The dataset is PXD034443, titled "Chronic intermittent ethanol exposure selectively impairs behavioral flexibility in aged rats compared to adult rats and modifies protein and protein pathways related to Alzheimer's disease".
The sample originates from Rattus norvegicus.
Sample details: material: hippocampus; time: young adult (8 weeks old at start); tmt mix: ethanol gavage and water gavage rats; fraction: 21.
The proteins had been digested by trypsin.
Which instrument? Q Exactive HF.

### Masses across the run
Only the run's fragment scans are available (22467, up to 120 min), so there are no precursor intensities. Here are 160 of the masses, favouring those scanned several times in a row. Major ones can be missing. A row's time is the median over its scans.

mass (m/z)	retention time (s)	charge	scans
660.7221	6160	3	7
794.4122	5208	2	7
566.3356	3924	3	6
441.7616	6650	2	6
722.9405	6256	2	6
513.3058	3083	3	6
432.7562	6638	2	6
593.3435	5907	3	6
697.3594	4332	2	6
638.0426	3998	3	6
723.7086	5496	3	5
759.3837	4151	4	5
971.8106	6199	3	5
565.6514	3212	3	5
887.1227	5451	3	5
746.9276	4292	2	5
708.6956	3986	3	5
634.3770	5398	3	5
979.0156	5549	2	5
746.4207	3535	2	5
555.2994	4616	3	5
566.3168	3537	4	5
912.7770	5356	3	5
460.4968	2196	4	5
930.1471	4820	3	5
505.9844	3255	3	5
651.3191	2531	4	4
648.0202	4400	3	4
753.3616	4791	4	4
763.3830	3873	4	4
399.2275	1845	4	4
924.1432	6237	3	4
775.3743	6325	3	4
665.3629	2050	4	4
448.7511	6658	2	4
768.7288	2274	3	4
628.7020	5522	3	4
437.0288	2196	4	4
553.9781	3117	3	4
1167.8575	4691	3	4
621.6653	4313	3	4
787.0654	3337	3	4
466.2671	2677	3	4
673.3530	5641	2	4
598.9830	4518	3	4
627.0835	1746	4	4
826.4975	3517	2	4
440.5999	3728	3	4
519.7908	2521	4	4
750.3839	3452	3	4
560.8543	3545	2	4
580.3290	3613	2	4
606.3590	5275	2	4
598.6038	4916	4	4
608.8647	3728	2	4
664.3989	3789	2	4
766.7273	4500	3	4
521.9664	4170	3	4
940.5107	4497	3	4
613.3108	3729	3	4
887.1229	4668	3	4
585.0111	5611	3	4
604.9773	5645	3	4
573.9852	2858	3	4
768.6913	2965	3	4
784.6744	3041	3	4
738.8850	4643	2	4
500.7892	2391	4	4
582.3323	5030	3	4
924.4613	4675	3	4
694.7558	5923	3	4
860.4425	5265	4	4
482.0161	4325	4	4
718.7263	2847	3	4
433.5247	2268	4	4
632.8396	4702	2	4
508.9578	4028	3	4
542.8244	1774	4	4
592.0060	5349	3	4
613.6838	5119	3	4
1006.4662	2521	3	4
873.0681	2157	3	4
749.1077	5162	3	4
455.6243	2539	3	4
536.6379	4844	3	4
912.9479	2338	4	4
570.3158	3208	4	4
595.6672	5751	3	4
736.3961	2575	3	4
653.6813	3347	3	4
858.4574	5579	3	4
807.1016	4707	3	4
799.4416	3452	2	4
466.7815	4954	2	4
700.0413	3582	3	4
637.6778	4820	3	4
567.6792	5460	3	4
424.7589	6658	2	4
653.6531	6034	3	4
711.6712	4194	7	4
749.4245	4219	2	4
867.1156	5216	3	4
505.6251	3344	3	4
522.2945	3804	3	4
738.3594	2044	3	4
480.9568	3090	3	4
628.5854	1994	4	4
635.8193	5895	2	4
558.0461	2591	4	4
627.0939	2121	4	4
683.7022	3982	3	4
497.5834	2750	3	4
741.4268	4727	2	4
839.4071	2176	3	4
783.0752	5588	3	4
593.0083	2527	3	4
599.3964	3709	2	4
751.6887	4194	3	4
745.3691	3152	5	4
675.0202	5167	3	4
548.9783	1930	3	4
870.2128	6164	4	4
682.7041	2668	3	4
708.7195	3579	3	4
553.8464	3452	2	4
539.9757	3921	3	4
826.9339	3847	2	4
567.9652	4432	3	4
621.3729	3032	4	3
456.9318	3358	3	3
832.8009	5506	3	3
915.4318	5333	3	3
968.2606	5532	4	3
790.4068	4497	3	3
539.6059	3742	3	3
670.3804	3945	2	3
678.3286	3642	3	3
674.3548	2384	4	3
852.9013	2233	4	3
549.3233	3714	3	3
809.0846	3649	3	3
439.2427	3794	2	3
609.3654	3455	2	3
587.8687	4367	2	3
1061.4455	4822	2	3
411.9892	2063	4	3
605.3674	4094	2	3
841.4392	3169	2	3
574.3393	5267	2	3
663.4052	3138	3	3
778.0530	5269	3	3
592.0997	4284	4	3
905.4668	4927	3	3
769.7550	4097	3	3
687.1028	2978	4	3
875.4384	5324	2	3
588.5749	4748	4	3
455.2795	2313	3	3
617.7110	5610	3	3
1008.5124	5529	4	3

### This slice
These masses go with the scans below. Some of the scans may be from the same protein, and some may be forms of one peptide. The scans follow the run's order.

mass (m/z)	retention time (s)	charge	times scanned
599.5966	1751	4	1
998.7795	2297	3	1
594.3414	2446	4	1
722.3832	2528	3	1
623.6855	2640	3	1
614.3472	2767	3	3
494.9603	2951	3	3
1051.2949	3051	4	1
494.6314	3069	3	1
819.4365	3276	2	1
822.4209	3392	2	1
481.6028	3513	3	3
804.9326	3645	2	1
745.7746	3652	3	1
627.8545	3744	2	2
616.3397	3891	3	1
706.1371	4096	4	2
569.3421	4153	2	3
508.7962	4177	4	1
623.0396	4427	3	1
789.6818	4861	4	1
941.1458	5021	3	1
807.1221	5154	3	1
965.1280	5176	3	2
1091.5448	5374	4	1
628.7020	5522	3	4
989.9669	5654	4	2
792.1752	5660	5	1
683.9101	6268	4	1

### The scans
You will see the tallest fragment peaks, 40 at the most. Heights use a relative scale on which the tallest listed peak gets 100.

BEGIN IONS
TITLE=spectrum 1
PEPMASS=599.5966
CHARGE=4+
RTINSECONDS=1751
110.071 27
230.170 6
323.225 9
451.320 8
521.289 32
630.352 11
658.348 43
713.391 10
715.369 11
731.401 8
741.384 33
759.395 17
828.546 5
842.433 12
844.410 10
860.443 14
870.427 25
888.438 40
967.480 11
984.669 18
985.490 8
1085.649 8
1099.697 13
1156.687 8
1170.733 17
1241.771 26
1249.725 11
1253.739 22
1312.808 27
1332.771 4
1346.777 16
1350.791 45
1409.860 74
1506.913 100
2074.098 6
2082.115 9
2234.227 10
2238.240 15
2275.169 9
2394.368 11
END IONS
Assignment: [TMTpro]-SEHTEPPAAADTK[TMTpro]K[TMTpro] at M+1, 90%
Peak labels:
110.071,immonium H
451.320,y_1
521.289,b_2
630.352,a_3
658.348,b_3
731.401,a_4
741.384,b_4-H2O
759.395,b_4
860.443,a_5
870.427,b_5-H2O
888.438,b_5
967.480,b_6-H2O
984.669,y_3
985.490,b_6
1099.697,y_4
1170.733,y_5
1241.771,y_6
1312.808,y_7
1409.860,y_8
1506.913,y_9

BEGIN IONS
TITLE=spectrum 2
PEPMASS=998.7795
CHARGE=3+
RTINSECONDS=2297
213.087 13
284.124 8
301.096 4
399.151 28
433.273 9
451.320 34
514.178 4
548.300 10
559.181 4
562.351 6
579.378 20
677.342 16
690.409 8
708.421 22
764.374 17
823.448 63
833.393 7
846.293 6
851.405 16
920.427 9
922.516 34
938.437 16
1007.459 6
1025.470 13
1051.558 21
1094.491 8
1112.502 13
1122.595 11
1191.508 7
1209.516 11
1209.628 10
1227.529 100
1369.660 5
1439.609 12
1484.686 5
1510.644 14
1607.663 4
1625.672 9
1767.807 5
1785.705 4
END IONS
Assignment: [TMTpro]-QDESSSSSDPDADC[Carbamidomethyl]SAEVDEQK[TMTpro], 99%
Peak labels:
213.087,internal-DP
284.124,internal-PDA
399.151,internal-DPDA
433.273,b_1
451.320,y_1
548.300,b_2
559.181,internal-PDADC[Carbamidomethyl]
562.351,y_2-NH3
579.378,y_2
677.342,b_3
690.409,y_3-H2O
708.421,y_3
764.374,b_4
823.448,y_4
833.393,b_5-H2O
851.405,b_5
920.427,b_6-H2O
922.516,y_5
938.437,b_6
1007.459,b_7-H2O
1025.470,b_7
1051.558,y_6
1094.491,b_8-H2O
1112.502,b_8
1122.595,y_7
1209.516,b_9-H2O
1209.628,y_8
1227.529,b_9
1369.660,y_9
1439.609,b_11
1484.686,y_10
1510.644,b_12
1607.663,b_13-H2O
1625.672,b_13
1767.807,y_13
1785.705,b_14

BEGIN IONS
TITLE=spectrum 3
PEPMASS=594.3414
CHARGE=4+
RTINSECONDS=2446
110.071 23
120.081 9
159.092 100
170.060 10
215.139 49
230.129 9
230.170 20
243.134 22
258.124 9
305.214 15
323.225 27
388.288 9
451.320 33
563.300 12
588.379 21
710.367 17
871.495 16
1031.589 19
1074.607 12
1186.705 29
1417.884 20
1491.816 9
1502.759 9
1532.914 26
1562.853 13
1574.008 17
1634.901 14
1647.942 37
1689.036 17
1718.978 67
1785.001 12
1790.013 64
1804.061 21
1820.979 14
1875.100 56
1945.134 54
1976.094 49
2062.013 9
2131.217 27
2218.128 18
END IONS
Assignment: LEWAADDEEK[TMTpro]K[TMTpro]K[TMTpro], 99%
Peak labels:
159.092,immonium W
215.139,a_2
243.134,b_2
305.214,intact tag
451.320,y_1
1574.008,y_5
1689.036,y_6
1804.061,y_7
1875.100,y_8

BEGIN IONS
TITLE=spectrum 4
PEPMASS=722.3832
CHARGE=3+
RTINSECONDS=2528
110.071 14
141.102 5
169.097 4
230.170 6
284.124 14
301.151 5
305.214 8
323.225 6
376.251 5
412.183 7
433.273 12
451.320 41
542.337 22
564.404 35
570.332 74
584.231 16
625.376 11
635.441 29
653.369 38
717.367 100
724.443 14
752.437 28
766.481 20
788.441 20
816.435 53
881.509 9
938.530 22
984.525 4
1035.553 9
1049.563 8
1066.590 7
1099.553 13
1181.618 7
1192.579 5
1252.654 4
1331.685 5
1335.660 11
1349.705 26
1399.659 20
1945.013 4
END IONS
Assignment: [TMTpro]-AGHM[Oxidation]VPADQGDMALK[TMTpro], 99%
Peak labels:
110.071,immonium H
141.102,internal-PA-CO
169.097,internal-PA
284.124,internal-PAD
305.214,intact tag
376.251,b_1
412.183,internal-PADQ
433.273,b_2
451.320,y_1
542.337,a_3
564.404,y_2
570.332,b_3
584.231,internal-PADQGD
635.441,y_3
653.369,b_4-CH4SO
717.367,b_4
752.437,b_5-CH4SO
766.481,y_4
788.441,a_5
816.435,b_5
881.509,y_5
938.530,y_6
984.525,b_7
1035.553,b_8-CH4SO
1049.563,y_7-NH3
1066.590,y_7
1099.553,b_8
1181.618,y_8
1252.654,y_9
1331.685,y_10-H2O
1335.660,b_11-CH4SO
1349.705,y_10
1399.659,b_11

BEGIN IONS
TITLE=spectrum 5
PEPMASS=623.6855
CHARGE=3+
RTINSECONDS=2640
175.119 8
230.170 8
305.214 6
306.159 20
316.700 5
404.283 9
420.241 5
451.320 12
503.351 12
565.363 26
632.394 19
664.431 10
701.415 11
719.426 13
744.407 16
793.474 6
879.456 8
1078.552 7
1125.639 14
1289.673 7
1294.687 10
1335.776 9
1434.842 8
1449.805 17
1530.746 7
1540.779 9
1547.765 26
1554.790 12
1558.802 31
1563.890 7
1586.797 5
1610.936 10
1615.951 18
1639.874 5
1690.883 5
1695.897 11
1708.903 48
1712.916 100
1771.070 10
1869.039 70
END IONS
Assignment: [TMTpro]-DGSK[TMTpro]EPIVEMR, 99%
Peak labels:
175.119,y_1
305.214,intact tag
306.159,y_2
420.241,b_1
744.407,y_6
1125.639,b_5
1335.776,b_7
1434.842,b_8
1449.805,y_10
1563.890,b_9
1869.039,p

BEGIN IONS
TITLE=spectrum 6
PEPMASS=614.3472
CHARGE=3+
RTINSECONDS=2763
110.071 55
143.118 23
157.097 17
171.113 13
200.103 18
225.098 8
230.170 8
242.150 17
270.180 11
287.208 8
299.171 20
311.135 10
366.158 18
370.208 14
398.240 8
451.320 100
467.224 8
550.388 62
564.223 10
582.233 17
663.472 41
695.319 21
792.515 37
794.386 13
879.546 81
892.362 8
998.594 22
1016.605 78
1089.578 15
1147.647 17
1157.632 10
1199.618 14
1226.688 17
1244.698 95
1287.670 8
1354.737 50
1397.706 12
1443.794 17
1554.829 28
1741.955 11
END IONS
Assignment: VGLQAQPMHSELVK[TMTpro], 99%
Peak labels:
110.071,immonium H
143.118,internal-GL-CO
157.097,b_2
171.113,internal-GL
200.103,internal-QA
225.098,internal-HS
242.150,internal-LQ
270.180,b_3
299.171,internal-GLQ
366.158,internal-PMH
370.208,internal-GLQA
398.240,b_4
451.320,y_1
467.224,internal-HSEL
550.388,y_2
582.233,internal-PMHSE
663.472,y_3
695.319,internal-PMHSEL
792.515,y_4
879.546,y_5
998.594,y_6-H2O
1016.605,y_6
1147.647,y_7
1226.688,y_8-H2O
1244.698,y_8
1354.737,y_9-H2O
1443.794,y_10
1554.829,y_11-NH3
1741.955,y_13

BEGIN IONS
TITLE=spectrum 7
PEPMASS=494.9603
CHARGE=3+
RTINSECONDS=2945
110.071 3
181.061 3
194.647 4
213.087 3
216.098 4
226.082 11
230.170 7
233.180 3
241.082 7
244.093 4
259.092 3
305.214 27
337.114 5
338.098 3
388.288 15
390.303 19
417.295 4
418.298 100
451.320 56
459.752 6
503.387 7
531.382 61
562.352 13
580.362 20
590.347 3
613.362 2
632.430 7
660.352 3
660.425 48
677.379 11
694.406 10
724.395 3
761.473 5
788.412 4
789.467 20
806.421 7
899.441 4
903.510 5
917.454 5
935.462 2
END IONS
Assignment: [TMTpro]-LIEENEK[TMTpro], 99%
Peak labels:
216.098,internal-EN-CO
226.082,internal-EN-H2O
241.082,internal-EE-H2O
244.093,internal-EN
259.092,internal-EE
305.214,intact tag
390.303,a_1
418.298,b_1
451.320,y_1
503.387,a_2
531.382,b_2
562.352,y_2-H2O
580.362,y_2
632.430,a_3
660.425,b_3
677.379,y_3-NH3
694.406,y_3
761.473,a_4
789.467,b_4
806.421,y_4-NH3
903.510,b_5
935.462,y_5-NH3

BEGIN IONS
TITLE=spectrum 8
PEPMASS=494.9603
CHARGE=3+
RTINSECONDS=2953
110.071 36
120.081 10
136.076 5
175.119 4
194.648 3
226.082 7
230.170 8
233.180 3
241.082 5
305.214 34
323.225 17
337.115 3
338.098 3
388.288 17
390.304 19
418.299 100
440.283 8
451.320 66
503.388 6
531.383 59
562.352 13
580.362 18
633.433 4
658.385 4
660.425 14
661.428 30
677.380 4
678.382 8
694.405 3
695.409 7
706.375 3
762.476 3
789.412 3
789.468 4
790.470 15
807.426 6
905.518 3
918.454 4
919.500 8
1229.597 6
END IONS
The same precursor as scan 7 and at about the same time. Shared peaks include that scan's b_1, b_2, b_3, b_4, y_1, y_2 and y_3.
Assignment: [TMTpro]-LIEENEK[TMTpro], 99%
Peak labels:
305.214,intact tag
390.304,a_1
418.299,b_1
451.320,y_1
503.388,a_2
531.383,b_2
562.352,y_2-H2O
580.362,y_2
660.425,b_3
677.380,y_3-NH3
694.405,y_3
789.468,b_4

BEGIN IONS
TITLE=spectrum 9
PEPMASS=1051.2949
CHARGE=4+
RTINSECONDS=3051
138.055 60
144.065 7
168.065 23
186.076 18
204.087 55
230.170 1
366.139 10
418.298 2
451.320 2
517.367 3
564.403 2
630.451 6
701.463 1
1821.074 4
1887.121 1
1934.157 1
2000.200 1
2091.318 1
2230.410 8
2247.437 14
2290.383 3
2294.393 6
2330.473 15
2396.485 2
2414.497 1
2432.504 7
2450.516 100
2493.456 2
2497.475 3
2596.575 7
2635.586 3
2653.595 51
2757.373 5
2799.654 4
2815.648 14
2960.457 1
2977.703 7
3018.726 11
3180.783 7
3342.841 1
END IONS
Assignment: [TMTpro]-LVLPAK[TMTpro]NTTHLK[TMTpro] with an N-glycan of about 1955 Da, composition not settled, 90%
Peak labels:
138.055,oxonium HexNAc fragment
144.065,oxonium HexNAc fragment
168.065,oxonium HexNAc-2H2O
186.076,oxonium HexNAc-H2O
204.087,oxonium HexNAc
366.139,oxonium HexHexNAc
418.298,b_1
451.320,y_1
517.367,b_2
564.403,y_2
630.451,b_3
701.463,y_3
2247.437,Y0
2450.516,Y1
2653.595,Y2
2815.648,Y3
2977.703,Y4

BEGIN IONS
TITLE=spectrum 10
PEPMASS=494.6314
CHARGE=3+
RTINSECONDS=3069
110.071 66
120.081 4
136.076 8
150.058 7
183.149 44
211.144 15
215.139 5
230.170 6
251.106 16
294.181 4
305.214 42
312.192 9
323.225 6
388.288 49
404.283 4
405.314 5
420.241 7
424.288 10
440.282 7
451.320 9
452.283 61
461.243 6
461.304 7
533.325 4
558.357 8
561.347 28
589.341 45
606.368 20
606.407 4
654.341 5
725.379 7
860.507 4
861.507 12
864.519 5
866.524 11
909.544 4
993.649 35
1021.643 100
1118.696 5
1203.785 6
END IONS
Assignment: [TMTpro]-FHK[TMTpro]PITM, 99%
Peak labels:
110.071,immonium H
120.081,immonium F
150.058,y_1
183.149,internal-PI-CO
211.144,internal-PI
215.139,internal-IT
251.106,y_2
294.181,internal-PIT-H2O
305.214,intact tag
312.192,internal-PIT
424.288,a_1
452.283,b_1
461.243,y_4
561.347,a_2
589.341,b_2
993.649,a_3
1021.643,b_3
1118.696,b_4

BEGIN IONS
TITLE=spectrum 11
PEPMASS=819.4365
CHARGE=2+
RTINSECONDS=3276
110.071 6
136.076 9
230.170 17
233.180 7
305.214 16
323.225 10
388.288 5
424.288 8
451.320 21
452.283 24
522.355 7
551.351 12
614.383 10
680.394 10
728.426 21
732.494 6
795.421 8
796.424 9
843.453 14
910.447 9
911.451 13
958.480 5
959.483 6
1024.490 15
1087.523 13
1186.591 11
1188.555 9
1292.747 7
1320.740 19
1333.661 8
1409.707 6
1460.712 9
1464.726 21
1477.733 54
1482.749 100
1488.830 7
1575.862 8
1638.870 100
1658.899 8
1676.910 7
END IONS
Assignment: [TMTpro]-FVEDDNYK[TMTpro], 99%
Peak labels:
136.076,immonium Y
305.214,intact tag
424.288,a_1
451.320,y_1
452.283,b_1
551.351,b_2
614.383,y_2
680.394,b_3
728.426,y_3
795.421,b_4
843.453,y_4
910.447,b_5
958.480,y_5
959.483,y_5 13C
1024.490,b_6
1087.523,y_6
1186.591,y_7

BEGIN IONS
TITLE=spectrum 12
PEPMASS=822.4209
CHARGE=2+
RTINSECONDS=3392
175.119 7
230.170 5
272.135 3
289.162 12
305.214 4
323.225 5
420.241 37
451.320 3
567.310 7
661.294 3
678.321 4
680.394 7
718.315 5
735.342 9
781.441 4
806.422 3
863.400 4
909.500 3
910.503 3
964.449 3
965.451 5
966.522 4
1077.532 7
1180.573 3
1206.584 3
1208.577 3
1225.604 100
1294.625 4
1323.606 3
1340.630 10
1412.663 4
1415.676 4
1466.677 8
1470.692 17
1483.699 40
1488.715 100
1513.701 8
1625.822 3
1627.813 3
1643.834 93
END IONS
Assignment: [TMTpro]-N[Deamidated]FITQGPYENR, 99%
Peak labels:
175.119,y_1
272.135,y_2-NH3
289.162,y_2
305.214,intact tag
420.241,b_1
567.310,b_2
661.294,y_5-NH3
678.321,y_5
680.394,b_3
718.315,y_6-NH3
735.342,y_6
781.441,b_4
863.400,y_7
909.500,b_5
910.503,b_5 13C
964.449,y_8
966.522,b_6
1077.532,y_9
1206.584,y_10-H2O
1643.834,p

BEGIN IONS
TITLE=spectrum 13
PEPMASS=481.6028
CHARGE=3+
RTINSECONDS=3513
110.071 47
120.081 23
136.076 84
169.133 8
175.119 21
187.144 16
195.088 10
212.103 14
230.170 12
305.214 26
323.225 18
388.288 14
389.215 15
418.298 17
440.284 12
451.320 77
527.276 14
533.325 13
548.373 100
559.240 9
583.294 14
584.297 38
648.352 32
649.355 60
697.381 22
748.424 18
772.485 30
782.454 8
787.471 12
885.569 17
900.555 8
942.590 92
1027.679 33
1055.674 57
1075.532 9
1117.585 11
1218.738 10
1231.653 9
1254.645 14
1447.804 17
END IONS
Assignment: [TMTpro]-LDDVLGHVDR, 99%
Peak labels:
110.071,immonium H
175.119,y_1
305.214,intact tag
389.215,y_3
418.298,b_1
533.325,b_2
583.294,y_5
648.352,b_3

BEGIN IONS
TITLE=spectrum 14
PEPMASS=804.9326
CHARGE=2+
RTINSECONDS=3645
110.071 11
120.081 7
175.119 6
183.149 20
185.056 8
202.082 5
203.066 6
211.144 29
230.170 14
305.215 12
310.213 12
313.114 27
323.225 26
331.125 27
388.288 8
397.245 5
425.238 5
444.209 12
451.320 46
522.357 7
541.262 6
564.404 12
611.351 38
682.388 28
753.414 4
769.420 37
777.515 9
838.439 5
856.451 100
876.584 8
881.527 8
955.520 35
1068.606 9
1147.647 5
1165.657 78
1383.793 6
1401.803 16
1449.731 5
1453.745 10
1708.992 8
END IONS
Assignment: DSQLPLVSSAC[Carbamidomethyl]K[TMTpro], 99%
Peak labels:
183.149,internal-LP-CO
185.056,b_2-H2O
203.066,b_2
211.144,internal-LP
305.215,intact tag
310.213,internal-PLV
313.114,b_3-H2O
331.125,b_3
397.245,internal-PLVS
444.209,b_4
451.320,y_1
541.262,b_5
611.351,y_2
682.388,y_3
753.414,b_7
769.420,y_4
838.439,y_5-H2O
856.451,y_5
955.520,y_6
1068.606,y_7
1147.647,y_8-H2O
1165.657,y_8

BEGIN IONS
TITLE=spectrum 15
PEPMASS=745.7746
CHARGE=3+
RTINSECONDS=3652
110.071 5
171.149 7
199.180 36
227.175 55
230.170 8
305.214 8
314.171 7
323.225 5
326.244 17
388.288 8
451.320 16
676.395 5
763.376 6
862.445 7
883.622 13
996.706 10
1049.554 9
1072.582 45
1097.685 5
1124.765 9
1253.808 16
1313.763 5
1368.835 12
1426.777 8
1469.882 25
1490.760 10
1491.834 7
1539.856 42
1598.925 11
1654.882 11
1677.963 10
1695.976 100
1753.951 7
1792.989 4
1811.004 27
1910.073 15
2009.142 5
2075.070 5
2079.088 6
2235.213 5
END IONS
Assignment: LLVVDPETDEQLK[TMTpro]K[TMTpro], 99%
Peak labels:
199.180,a_2
227.175,b_2
305.214,intact tag
314.171,internal-VVD
326.244,b_3
451.320,y_1
883.622,y_2
996.706,y_3
1124.765,y_4
1253.808,y_5
1368.835,y_6
1469.882,y_7
1598.925,y_8
1677.963,y_9-H2O
1695.976,y_9
1792.989,y_10-H2O
1811.004,y_10
1910.073,y_11
2009.142,y_12

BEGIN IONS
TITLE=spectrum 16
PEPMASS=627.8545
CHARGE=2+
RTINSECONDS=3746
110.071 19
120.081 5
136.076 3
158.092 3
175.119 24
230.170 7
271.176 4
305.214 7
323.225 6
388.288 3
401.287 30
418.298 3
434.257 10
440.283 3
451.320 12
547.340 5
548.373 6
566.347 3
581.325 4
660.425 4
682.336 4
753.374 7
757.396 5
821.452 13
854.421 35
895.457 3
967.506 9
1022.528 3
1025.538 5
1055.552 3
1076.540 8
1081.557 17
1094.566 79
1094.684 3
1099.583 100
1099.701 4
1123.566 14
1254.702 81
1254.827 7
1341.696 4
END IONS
Assignment: [TMTpro]-EFTGDILR, 98%
Peak labels:
120.081,immonium F
158.092,y_1-NH3
175.119,y_1
271.176,y_2-NH3
305.214,intact tag
401.287,y_3
434.257,b_1
581.325,b_2
821.452,y_7
854.421,b_5
967.506,b_6
1254.702,p

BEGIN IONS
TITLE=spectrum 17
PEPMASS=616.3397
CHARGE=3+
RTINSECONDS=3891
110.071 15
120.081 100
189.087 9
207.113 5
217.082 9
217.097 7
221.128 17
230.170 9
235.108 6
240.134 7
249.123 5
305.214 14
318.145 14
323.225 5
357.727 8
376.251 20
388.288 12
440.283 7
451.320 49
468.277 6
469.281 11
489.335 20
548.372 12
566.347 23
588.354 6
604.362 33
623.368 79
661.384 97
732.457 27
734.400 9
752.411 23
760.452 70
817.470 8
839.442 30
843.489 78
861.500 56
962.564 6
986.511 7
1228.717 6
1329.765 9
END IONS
Assignment: [TMTpro]-AIDGVTFSEGDK[TMTpro], 99%
Peak labels:
120.081,immonium F
189.087,internal-SE-CO
207.113,internal-FS-CO
217.082,internal-SE
217.097,internal-FS-H2O
221.128,internal-TF-CO
235.108,internal-FS
249.123,internal-TF
305.214,intact tag
376.251,b_1
451.320,y_1
489.335,b_2
566.347,y_2
604.362,b_3
623.368,y_3
661.384,b_4
732.457,a_5
734.400,y_4-H2O
752.411,y_4
760.452,b_5
839.442,y_5
843.489,b_6-H2O
861.500,b_6
986.511,y_6

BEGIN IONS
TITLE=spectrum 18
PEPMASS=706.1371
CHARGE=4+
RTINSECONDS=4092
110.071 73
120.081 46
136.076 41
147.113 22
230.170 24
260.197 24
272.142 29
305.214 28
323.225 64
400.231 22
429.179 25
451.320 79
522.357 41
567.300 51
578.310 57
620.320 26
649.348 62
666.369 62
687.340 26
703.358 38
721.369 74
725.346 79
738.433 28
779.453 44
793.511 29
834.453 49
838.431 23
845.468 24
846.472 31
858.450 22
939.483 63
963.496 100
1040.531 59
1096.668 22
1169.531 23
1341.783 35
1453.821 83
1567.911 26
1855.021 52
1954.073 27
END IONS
Assignment: [TMTpro]-DSAM[Oxidation]IDDTVVIPSHQVSALAK[TMTpro], 90%
Peak labels:
110.071,immonium H
305.214,intact tag
451.320,y_1
522.357,y_2
578.310,b_3
725.346,b_4
793.511,y_5
838.431,b_5
1169.531,b_8
1341.783,y_10

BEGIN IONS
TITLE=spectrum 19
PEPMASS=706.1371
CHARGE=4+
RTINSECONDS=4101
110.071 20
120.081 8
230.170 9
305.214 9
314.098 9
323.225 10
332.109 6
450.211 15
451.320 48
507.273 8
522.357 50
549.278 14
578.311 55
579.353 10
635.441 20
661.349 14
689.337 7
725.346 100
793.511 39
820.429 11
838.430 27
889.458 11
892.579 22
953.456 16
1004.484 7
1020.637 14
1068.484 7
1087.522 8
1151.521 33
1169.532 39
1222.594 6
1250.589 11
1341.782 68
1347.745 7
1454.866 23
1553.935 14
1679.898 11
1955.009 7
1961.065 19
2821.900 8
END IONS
The same precursor as scan 18 and at about the same time. The peaks in common include scan 18's b_3, b_4, b_5, b_8, y_1, y_2, y_5 and y_10.
Assignment: [TMTpro]-DSAM[Oxidation]IDDTVVIPSHQVSALAK[TMTpro], 99%
Peak labels:
110.071,immonium H
305.214,intact tag
314.098,internal-DDT-H2O
332.109,internal-DDT
450.211,internal-PSHQ
451.320,y_1
507.273,b_2
522.357,y_2
549.278,internal-PSHQV
578.311,b_3
579.353,y_8^2
635.441,y_3
661.349,b_4-CH4SO
725.346,b_4
793.511,y_5
838.430,b_5
889.458,b_6-CH4SO
892.579,y_6
953.456,b_6
1004.484,b_7-CH4SO
1020.637,y_7
1068.484,b_7
1151.521,b_8-H2O
1169.532,b_8
1250.589,b_9-H2O
1341.782,y_10
1454.866,y_11
1553.935,y_12

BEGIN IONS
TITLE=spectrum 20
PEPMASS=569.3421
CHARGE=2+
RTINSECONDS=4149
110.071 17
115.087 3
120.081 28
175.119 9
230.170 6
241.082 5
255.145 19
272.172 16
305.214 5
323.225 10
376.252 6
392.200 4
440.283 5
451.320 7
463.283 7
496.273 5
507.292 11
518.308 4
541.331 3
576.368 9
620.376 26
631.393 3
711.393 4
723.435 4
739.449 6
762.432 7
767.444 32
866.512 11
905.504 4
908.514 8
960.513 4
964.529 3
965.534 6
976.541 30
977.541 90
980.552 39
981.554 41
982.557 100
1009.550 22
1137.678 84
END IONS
Assignment: [TMTpro]-AMLFVPR, 99%
Peak labels:
120.081,immonium F
175.119,y_1
255.145,y_2-NH3
272.172,y_2
305.214,intact tag
376.252,b_1
392.200,internal-MLF
507.292,b_2
518.308,y_4
620.376,b_3
631.393,y_5
739.449,a_4
762.432,y_6
767.444,b_4
866.512,b_5
1137.678,p

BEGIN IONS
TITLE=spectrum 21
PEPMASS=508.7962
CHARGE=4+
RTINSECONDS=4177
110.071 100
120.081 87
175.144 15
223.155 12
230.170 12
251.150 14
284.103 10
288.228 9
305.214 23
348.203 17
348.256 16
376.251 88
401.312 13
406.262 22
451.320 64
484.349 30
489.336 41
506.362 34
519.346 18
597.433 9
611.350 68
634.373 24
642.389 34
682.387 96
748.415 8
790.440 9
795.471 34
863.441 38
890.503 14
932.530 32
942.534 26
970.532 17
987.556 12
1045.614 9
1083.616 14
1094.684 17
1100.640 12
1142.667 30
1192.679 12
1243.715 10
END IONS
Assignment: none found

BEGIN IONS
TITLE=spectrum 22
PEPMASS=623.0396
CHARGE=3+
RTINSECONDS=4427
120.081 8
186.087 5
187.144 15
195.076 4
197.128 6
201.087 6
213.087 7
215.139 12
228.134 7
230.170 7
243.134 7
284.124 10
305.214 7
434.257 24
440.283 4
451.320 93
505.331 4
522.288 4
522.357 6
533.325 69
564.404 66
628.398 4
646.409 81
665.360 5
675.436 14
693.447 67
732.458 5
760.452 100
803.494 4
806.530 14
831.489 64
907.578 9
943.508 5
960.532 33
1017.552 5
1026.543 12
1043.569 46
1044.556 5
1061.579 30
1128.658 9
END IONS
Assignment: [TMTpro]-EVLNAETIEIK[TMTpro], 99%
Peak labels:
186.087,internal-NA
187.144,internal-TI-CO
197.128,internal-TI-H2O
201.087,internal-AE
215.139,internal-TI
228.134,internal-LN
243.134,internal-IE
305.214,intact tag
434.257,b_1
451.320,y_1
505.331,a_2
533.325,b_2
564.404,y_2
628.398,b_3-H2O
646.409,b_3
675.436,y_3-H2O
693.447,y_3
732.458,a_4
760.452,b_4
803.494,a_5
806.530,y_4
831.489,b_5
907.578,y_5
943.508,b_6-NH3
960.532,b_6
1043.569,b_7-H2O
1044.556,b_7-NH3
1061.579,b_7

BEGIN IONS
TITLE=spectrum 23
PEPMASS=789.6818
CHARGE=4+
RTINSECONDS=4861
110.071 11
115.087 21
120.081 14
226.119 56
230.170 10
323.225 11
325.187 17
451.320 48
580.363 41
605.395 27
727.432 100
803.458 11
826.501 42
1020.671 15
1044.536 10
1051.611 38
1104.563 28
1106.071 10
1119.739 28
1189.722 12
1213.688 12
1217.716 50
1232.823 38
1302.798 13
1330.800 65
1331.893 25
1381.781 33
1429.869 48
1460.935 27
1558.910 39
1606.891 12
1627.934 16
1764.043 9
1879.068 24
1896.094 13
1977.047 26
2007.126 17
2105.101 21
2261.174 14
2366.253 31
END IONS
Assignment: [TMTpro]-K[TMTpro]TS[Phospho]LVIVESTDDQPQVFEK[TMTpro], 85%; else [TMTpro]-K[TMTpro]T[Phospho]SLVIVESTDDQPQVFEK[TMTpro], 10%
Positional isomers that this scan does not fully resolve.
Peak labels, taking the likeliest candidate:
120.081,immonium F
226.119,internal-QP
325.187,internal-PQV
451.320,y_1
580.363,y_2
727.432,y_3
826.501,y_4
1020.671,b_4-H3PO4
1044.536,b_13-NH3^2
1051.611,y_6
1119.739,b_5-H3PO4
1189.722,a_5
1217.716,b_5
1232.823,b_6-H3PO4
1302.798,a_6
1330.800,b_6
1331.893,b_7-H3PO4
1429.869,b_7
1460.935,b_8-H3PO4
1558.910,b_8
1627.934,b_9-H2O
1764.043,b_11-H3PO4
1879.068,b_12-H3PO4
1977.047,b_12
2007.126,b_13-H3PO4
2105.101,b_13

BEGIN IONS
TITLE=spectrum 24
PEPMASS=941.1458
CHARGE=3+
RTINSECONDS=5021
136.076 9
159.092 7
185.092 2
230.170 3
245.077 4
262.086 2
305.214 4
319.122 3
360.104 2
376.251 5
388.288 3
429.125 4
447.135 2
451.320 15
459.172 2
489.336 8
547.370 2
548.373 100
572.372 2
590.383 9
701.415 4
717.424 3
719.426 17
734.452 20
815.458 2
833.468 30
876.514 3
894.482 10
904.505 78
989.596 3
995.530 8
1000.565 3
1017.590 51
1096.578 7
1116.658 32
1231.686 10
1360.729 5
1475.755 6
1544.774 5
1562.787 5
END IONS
Assignment: [TMTpro]-ALTENALVDEDSYTTC[Carbamidomethyl]WPK[TMTpro], 99%
Peak labels:
136.076,immonium Y
159.092,immonium W
245.077,internal-DE
262.086,internal-TC[Carbamidomethyl]
305.214,intact tag
360.104,internal-DED
376.251,b_1
447.135,internal-DEDS
451.320,y_1
459.172,internal-VDED
489.336,b_2
548.373,y_2
572.372,b_3-H2O
590.383,b_3
701.415,b_4-H2O
717.424,y_3-NH3
719.426,b_4
734.452,y_3
815.458,b_5-H2O
833.468,b_5
876.514,a_6
894.482,y_4
904.505,b_6
989.596,a_7
995.530,y_5
1000.565,b_7-NH3
1017.590,b_7
1096.578,y_6
1116.658,b_8
1231.686,b_9
1360.729,b_10
1475.755,b_11
1544.774,b_12-H2O
1562.787,b_12

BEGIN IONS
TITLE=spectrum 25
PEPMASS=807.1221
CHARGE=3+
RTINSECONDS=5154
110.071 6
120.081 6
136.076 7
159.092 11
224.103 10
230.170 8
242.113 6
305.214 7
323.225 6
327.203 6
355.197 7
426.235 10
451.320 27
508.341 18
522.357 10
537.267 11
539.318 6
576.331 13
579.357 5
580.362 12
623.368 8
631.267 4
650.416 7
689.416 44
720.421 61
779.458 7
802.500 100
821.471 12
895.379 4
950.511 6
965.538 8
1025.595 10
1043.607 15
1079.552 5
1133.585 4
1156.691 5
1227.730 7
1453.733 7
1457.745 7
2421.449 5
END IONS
Assignment: [TMTpro]-EAALLPSGLALEETPDGK[TMTpro], 99%
Peak labels:
224.103,internal-PSG-H2O
242.113,internal-PSG
305.214,intact tag
355.197,internal-LPSG
426.235,internal-PSGLA
451.320,y_1
508.341,y_2
539.318,internal-PSGLAL
576.331,b_3
623.368,y_3
689.416,b_4
720.421,y_4
802.500,b_5
821.471,y_5
950.511,y_6
1025.595,b_8-H2O
1043.607,b_8
1079.552,y_7
1156.691,b_9
1227.730,b_10

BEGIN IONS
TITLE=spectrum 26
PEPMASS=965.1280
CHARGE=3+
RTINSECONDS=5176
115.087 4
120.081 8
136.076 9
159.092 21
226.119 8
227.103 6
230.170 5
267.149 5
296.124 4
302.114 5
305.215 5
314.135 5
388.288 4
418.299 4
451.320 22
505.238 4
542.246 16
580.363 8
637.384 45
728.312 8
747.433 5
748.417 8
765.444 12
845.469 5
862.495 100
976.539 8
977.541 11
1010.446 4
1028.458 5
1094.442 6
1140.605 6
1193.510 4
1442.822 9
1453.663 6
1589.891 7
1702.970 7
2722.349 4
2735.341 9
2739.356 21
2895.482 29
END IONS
Assignment: FFTC[Carbamidomethyl]TAIGEPESIDWYNPQGEK[TMTpro], 90%
Peak labels:
120.081,immonium F
136.076,immonium Y
159.092,immonium W
226.119,internal-PQ
227.103,internal-EP
267.149,a_2
296.124,internal-PES-H2O
302.114,internal-DW
305.215,intact tag
314.135,internal-PES
451.320,y_1
542.246,internal-PESID
580.363,y_2
637.384,y_3
728.312,b_6
747.433,y_4-H2O
748.417,y_4-NH3
765.444,y_4
845.469,y_5-NH3
862.495,y_5
976.539,y_6
1453.663,b_13

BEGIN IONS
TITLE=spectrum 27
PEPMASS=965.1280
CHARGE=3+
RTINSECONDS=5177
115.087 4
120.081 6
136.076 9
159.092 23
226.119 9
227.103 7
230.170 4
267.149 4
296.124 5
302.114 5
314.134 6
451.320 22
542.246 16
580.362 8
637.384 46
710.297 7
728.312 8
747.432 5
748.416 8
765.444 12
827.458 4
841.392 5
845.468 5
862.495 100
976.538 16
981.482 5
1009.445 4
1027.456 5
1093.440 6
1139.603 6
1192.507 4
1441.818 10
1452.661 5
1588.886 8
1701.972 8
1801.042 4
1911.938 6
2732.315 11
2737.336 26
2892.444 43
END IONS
The same precursor as scan 26 and at about the same time. Recurring here: that scan's b_6, y_1, y_2, y_3, y_4, y_5 and y_6.
Assignment: FFTC[Carbamidomethyl]TAIGEPESIDWYNPQGEK[TMTpro], 90%
Peak labels:
120.081,immonium F
136.076,immonium Y
159.092,immonium W
226.119,internal-PQ
227.103,internal-EP
267.149,a_2
296.124,internal-PES-H2O
302.114,internal-DW
314.134,internal-PES
451.320,y_1
542.246,internal-PESID
580.362,y_2
637.384,y_3
710.297,b_6-H2O
728.312,b_6
747.432,y_4-H2O
748.416,y_4-NH3
765.444,y_4
841.392,b_7
845.468,y_5-NH3
862.495,y_5
976.538,y_6
1009.445,b_9-H2O
1027.456,b_9
1139.603,y_7

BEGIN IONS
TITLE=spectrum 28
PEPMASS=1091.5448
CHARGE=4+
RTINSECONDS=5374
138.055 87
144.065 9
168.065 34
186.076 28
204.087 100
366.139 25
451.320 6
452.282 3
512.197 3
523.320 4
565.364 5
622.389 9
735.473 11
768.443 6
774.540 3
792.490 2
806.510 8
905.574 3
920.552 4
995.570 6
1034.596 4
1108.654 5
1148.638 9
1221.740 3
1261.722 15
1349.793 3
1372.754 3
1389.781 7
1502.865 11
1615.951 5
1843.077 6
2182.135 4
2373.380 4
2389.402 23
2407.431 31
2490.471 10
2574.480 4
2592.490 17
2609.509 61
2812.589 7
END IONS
Assignment: unidentified

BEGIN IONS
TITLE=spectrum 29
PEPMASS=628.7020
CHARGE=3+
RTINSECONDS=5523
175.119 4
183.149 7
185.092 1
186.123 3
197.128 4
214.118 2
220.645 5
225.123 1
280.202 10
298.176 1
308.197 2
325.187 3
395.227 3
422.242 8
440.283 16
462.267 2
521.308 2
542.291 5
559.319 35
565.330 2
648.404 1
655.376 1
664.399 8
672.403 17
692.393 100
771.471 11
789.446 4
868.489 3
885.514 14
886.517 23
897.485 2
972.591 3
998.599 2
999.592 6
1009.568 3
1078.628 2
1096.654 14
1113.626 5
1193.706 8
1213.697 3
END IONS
Assignment: [TMTpro]-Q[Ammonia-loss]IYPPINVLPSLSR, 70%
Peak labels:
175.119,y_1
185.092,internal-PS
186.123,internal-NV-CO
214.118,internal-NV
298.176,internal-LPS
308.197,internal-PPI
325.187,internal-PIN
422.242,internal-PPIN
462.267,y_4
521.308,internal-PPINV
542.291,y_5-NH3
559.319,y_5
655.376,y_6-NH3
664.399,a_3
672.403,y_6
692.393,b_3
771.471,y_7
789.446,b_4
868.489,b_5-H2O
885.514,y_8
998.599,y_9
999.592,b_6
1078.628,y_10-NH3
1113.626,b_7

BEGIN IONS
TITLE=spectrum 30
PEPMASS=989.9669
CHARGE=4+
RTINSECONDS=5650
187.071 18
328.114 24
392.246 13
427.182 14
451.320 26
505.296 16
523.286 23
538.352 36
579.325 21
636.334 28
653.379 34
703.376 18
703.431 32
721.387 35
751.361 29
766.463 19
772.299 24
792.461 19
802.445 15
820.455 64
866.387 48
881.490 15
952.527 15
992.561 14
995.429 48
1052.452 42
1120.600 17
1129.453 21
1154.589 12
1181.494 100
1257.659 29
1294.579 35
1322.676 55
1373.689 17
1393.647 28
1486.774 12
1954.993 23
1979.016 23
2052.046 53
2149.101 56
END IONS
Assignment: [TMTpro]-EAMDDEGELVPDDVSEEIEDLPASDADLDSK[TMTpro], 99%
Peak labels:
187.071,internal-EG
328.114,internal-PDD
427.182,internal-VPDD
451.320,y_1
505.296,b_2
538.352,y_2
636.334,b_3
653.379,y_3
751.361,b_4
766.463,y_4
866.387,b_5
881.490,y_5
952.527,y_6
995.429,b_6
1052.452,b_7
1154.589,y_8
1181.494,b_8
1294.579,b_9
1322.676,y_10
1393.647,b_10

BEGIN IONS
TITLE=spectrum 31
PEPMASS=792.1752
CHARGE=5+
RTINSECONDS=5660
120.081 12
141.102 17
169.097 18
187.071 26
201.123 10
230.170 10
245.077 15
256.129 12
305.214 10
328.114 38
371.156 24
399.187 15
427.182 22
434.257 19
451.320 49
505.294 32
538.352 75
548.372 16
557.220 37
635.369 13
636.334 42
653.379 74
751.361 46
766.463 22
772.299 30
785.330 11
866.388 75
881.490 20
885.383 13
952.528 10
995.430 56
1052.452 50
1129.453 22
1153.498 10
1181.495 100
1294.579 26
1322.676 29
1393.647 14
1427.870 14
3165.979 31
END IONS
The same neutral mass as scan 30, in a different charge state and at about the same time. The peaks in common include that scan's b_10, y_1, y_2, y_3, y_4, y_5, y_6 and y_10.
Assignment: [TMTpro]-EAMDDEGELVPDDVSEEIEDLPASDADLDSK[TMTpro], 99%
Peak labels:
141.102,internal-PA-CO
169.097,internal-PA
187.071,internal-EG
245.077,internal-DE
256.129,internal-PAS
305.214,intact tag
328.114,internal-PDD
371.156,internal-PASD
427.182,internal-VPDD
434.257,b_1
451.320,y_1
505.294,b_2
538.352,y_2
557.220,internal-PASDAD
635.369,y_3-H2O
636.334,b_3
653.379,y_3
751.361,b_4
766.463,y_4
866.388,b_5
881.490,y_5
952.528,y_6
995.430,b_6
1052.452,b_7
1153.498,a_8
1181.495,b_8
1294.579,b_9
1322.676,y_10
1393.647,b_10

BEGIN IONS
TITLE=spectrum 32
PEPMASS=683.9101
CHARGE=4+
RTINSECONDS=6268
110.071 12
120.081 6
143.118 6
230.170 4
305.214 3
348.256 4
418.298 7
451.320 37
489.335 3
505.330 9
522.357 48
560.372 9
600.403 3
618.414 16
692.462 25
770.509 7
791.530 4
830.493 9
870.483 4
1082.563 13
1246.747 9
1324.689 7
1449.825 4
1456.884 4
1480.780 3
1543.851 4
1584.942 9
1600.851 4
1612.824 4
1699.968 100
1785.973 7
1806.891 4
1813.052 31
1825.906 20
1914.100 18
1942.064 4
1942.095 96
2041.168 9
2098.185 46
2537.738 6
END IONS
Assignment: [TMTpro]-LSIPDFLRPLQDLEVGLAK[TMTpro], 99%
Peak labels:
120.081,immonium F
305.214,intact tag
418.298,b_1
451.320,y_1
505.330,b_2
522.357,y_2
600.403,b_3-H2O
618.414,b_3
692.462,y_4
791.530,y_5
830.493,b_5
1246.747,b_8
1456.884,b_10
1584.942,b_11
1699.968,b_12
1813.052,b_13
1914.100,a_14
1942.095,b_14
2041.168,b_15
2098.185,b_16

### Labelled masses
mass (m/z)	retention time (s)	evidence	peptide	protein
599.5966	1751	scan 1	[TMTpro]-SEHTEPPAAADTK[TMTpro]K[TMTpro] at M+1	Nherf1
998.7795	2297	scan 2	[TMTpro]-QDESSSSSDPDADC[Carbamidomethyl]SAEVDEQK[TMTpro]	Ank2
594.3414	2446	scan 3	LEWAADDEEK[TMTpro]K[TMTpro]K[TMTpro]	Psd3
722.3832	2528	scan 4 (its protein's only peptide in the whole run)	[TMTpro]-AGHM[Oxidation]VPADQGDMALK[TMTpro]	Scpep1 (rests on one peptide)
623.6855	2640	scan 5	[TMTpro]-DGSK[TMTpro]EPIVEMR	Ncam2
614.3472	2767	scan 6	VGLQAQPMHSELVK[TMTpro]	Ank2
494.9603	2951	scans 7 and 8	[TMTpro]-LIEENEK[TMTpro]	Ncam2
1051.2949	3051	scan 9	[TMTpro]-LVLPAK[TMTpro]NTTHLK[TMTpro], glycosylated (about 1955 Da of glycan, composition uncertain)	Ncam2
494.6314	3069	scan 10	[TMTpro]-FHK[TMTpro]PITM	Ank2
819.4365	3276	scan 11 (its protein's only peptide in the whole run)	[TMTpro]-FVEDDNYK[TMTpro]	Ralgps2 (rests on one peptide)
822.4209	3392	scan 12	[TMTpro]-N[Deamidated]FITQGPYENR	Atp6v1b2
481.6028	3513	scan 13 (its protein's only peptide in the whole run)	[TMTpro]-LDDVLGHVDR	Sepsecs (rests on one peptide)
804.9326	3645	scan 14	DSQLPLVSSAC[Carbamidomethyl]K[TMTpro]	Ank2
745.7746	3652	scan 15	LLVVDPETDEQLK[TMTpro]K[TMTpro]	Nherf1
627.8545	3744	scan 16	[TMTpro]-EFTGDILR	Atp6v1b2
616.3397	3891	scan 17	[TMTpro]-AIDGVTFSEGDK[TMTpro]	Ncam2
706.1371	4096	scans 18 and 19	[TMTpro]-DSAM[Oxidation]IDDTVVIPSHQVSALAK[TMTpro]	Ank2
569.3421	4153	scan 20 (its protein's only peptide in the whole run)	[TMTpro]-AMLFVPR	Xpnpep3 (rests on one peptide)
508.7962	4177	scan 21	unknown	-
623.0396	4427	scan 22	[TMTpro]-EVLNAETIEIK[TMTpro]	Ncam2
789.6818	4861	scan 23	[TMTpro]-K[TMTpro]TS[Phospho]LVIVESTDDQPQVFEK[TMTpro] (site uncertain)	Ank2
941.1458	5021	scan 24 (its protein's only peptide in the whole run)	[TMTpro]-ALTENALVDEDSYTTC[Carbamidomethyl]WPK[TMTpro]	Serac1 (rests on one peptide)
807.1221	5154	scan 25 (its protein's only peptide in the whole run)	[TMTpro]-EAALLPSGLALEETPDGK[TMTpro]	Mdga1 (rests on one peptide)
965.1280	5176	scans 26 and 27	FFTC[Carbamidomethyl]TAIGEPESIDWYNPQGEK[TMTpro]	Ncam2
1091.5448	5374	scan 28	unknown	-
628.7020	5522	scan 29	[TMTpro]-Q[Ammonia-loss]IYPPINVLPSLSR (uncertain)	Atp6v1b2, if the peptide is right
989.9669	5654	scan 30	[TMTpro]-EAMDDEGELVPDDVSEEIEDLPASDADLDSK[TMTpro]	Ank2
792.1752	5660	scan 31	[TMTpro]-EAMDDEGELVPDDVSEEIEDLPASDADLDSK[TMTpro]	Ank2
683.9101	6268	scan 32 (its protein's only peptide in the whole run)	[TMTpro]-LSIPDFLRPLQDLEVGLAK[TMTpro]	Speg (rests on one peptide)

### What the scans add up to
- Scans 1 and 15: 2 peptides of Na(+)/H(+) exchange regulatory cofactor NHE-RF1 (Nherf1, Q9JJ19). These scans cover residues 88-101 and 117-130 of its 356 residues.
- Scans 2, 6, 10, 14, 18, 19, 23, 30 and 31: 7 peptides of Ankyrin 2 (Ank2, A0A0G2KAS9). These scans cover residues 933-953, 1209-1222, 1244-1250, 2363-2374, 2629-2650, 3184-3214 and 3838-3856 of its 4013 residues.
- Scans 5, 7, 8, 9, 17, 22, 26 and 27: 6 peptides of Neural cell adhesion molecule 2 (Ncam2, A0ABK0LEM6). These scans cover residues 39-60, 250-256, 337-348, 439-450, 763-773 and 812-822 of its 837 residues.
- Scans 12 and 16: 2 peptides of V-type proton ATPase subunit B, brain isoform (Atp6v1b2, P62815). These scans cover residues 113-120 and 461-471 of its 511 residues. Scan 29 may belong here too.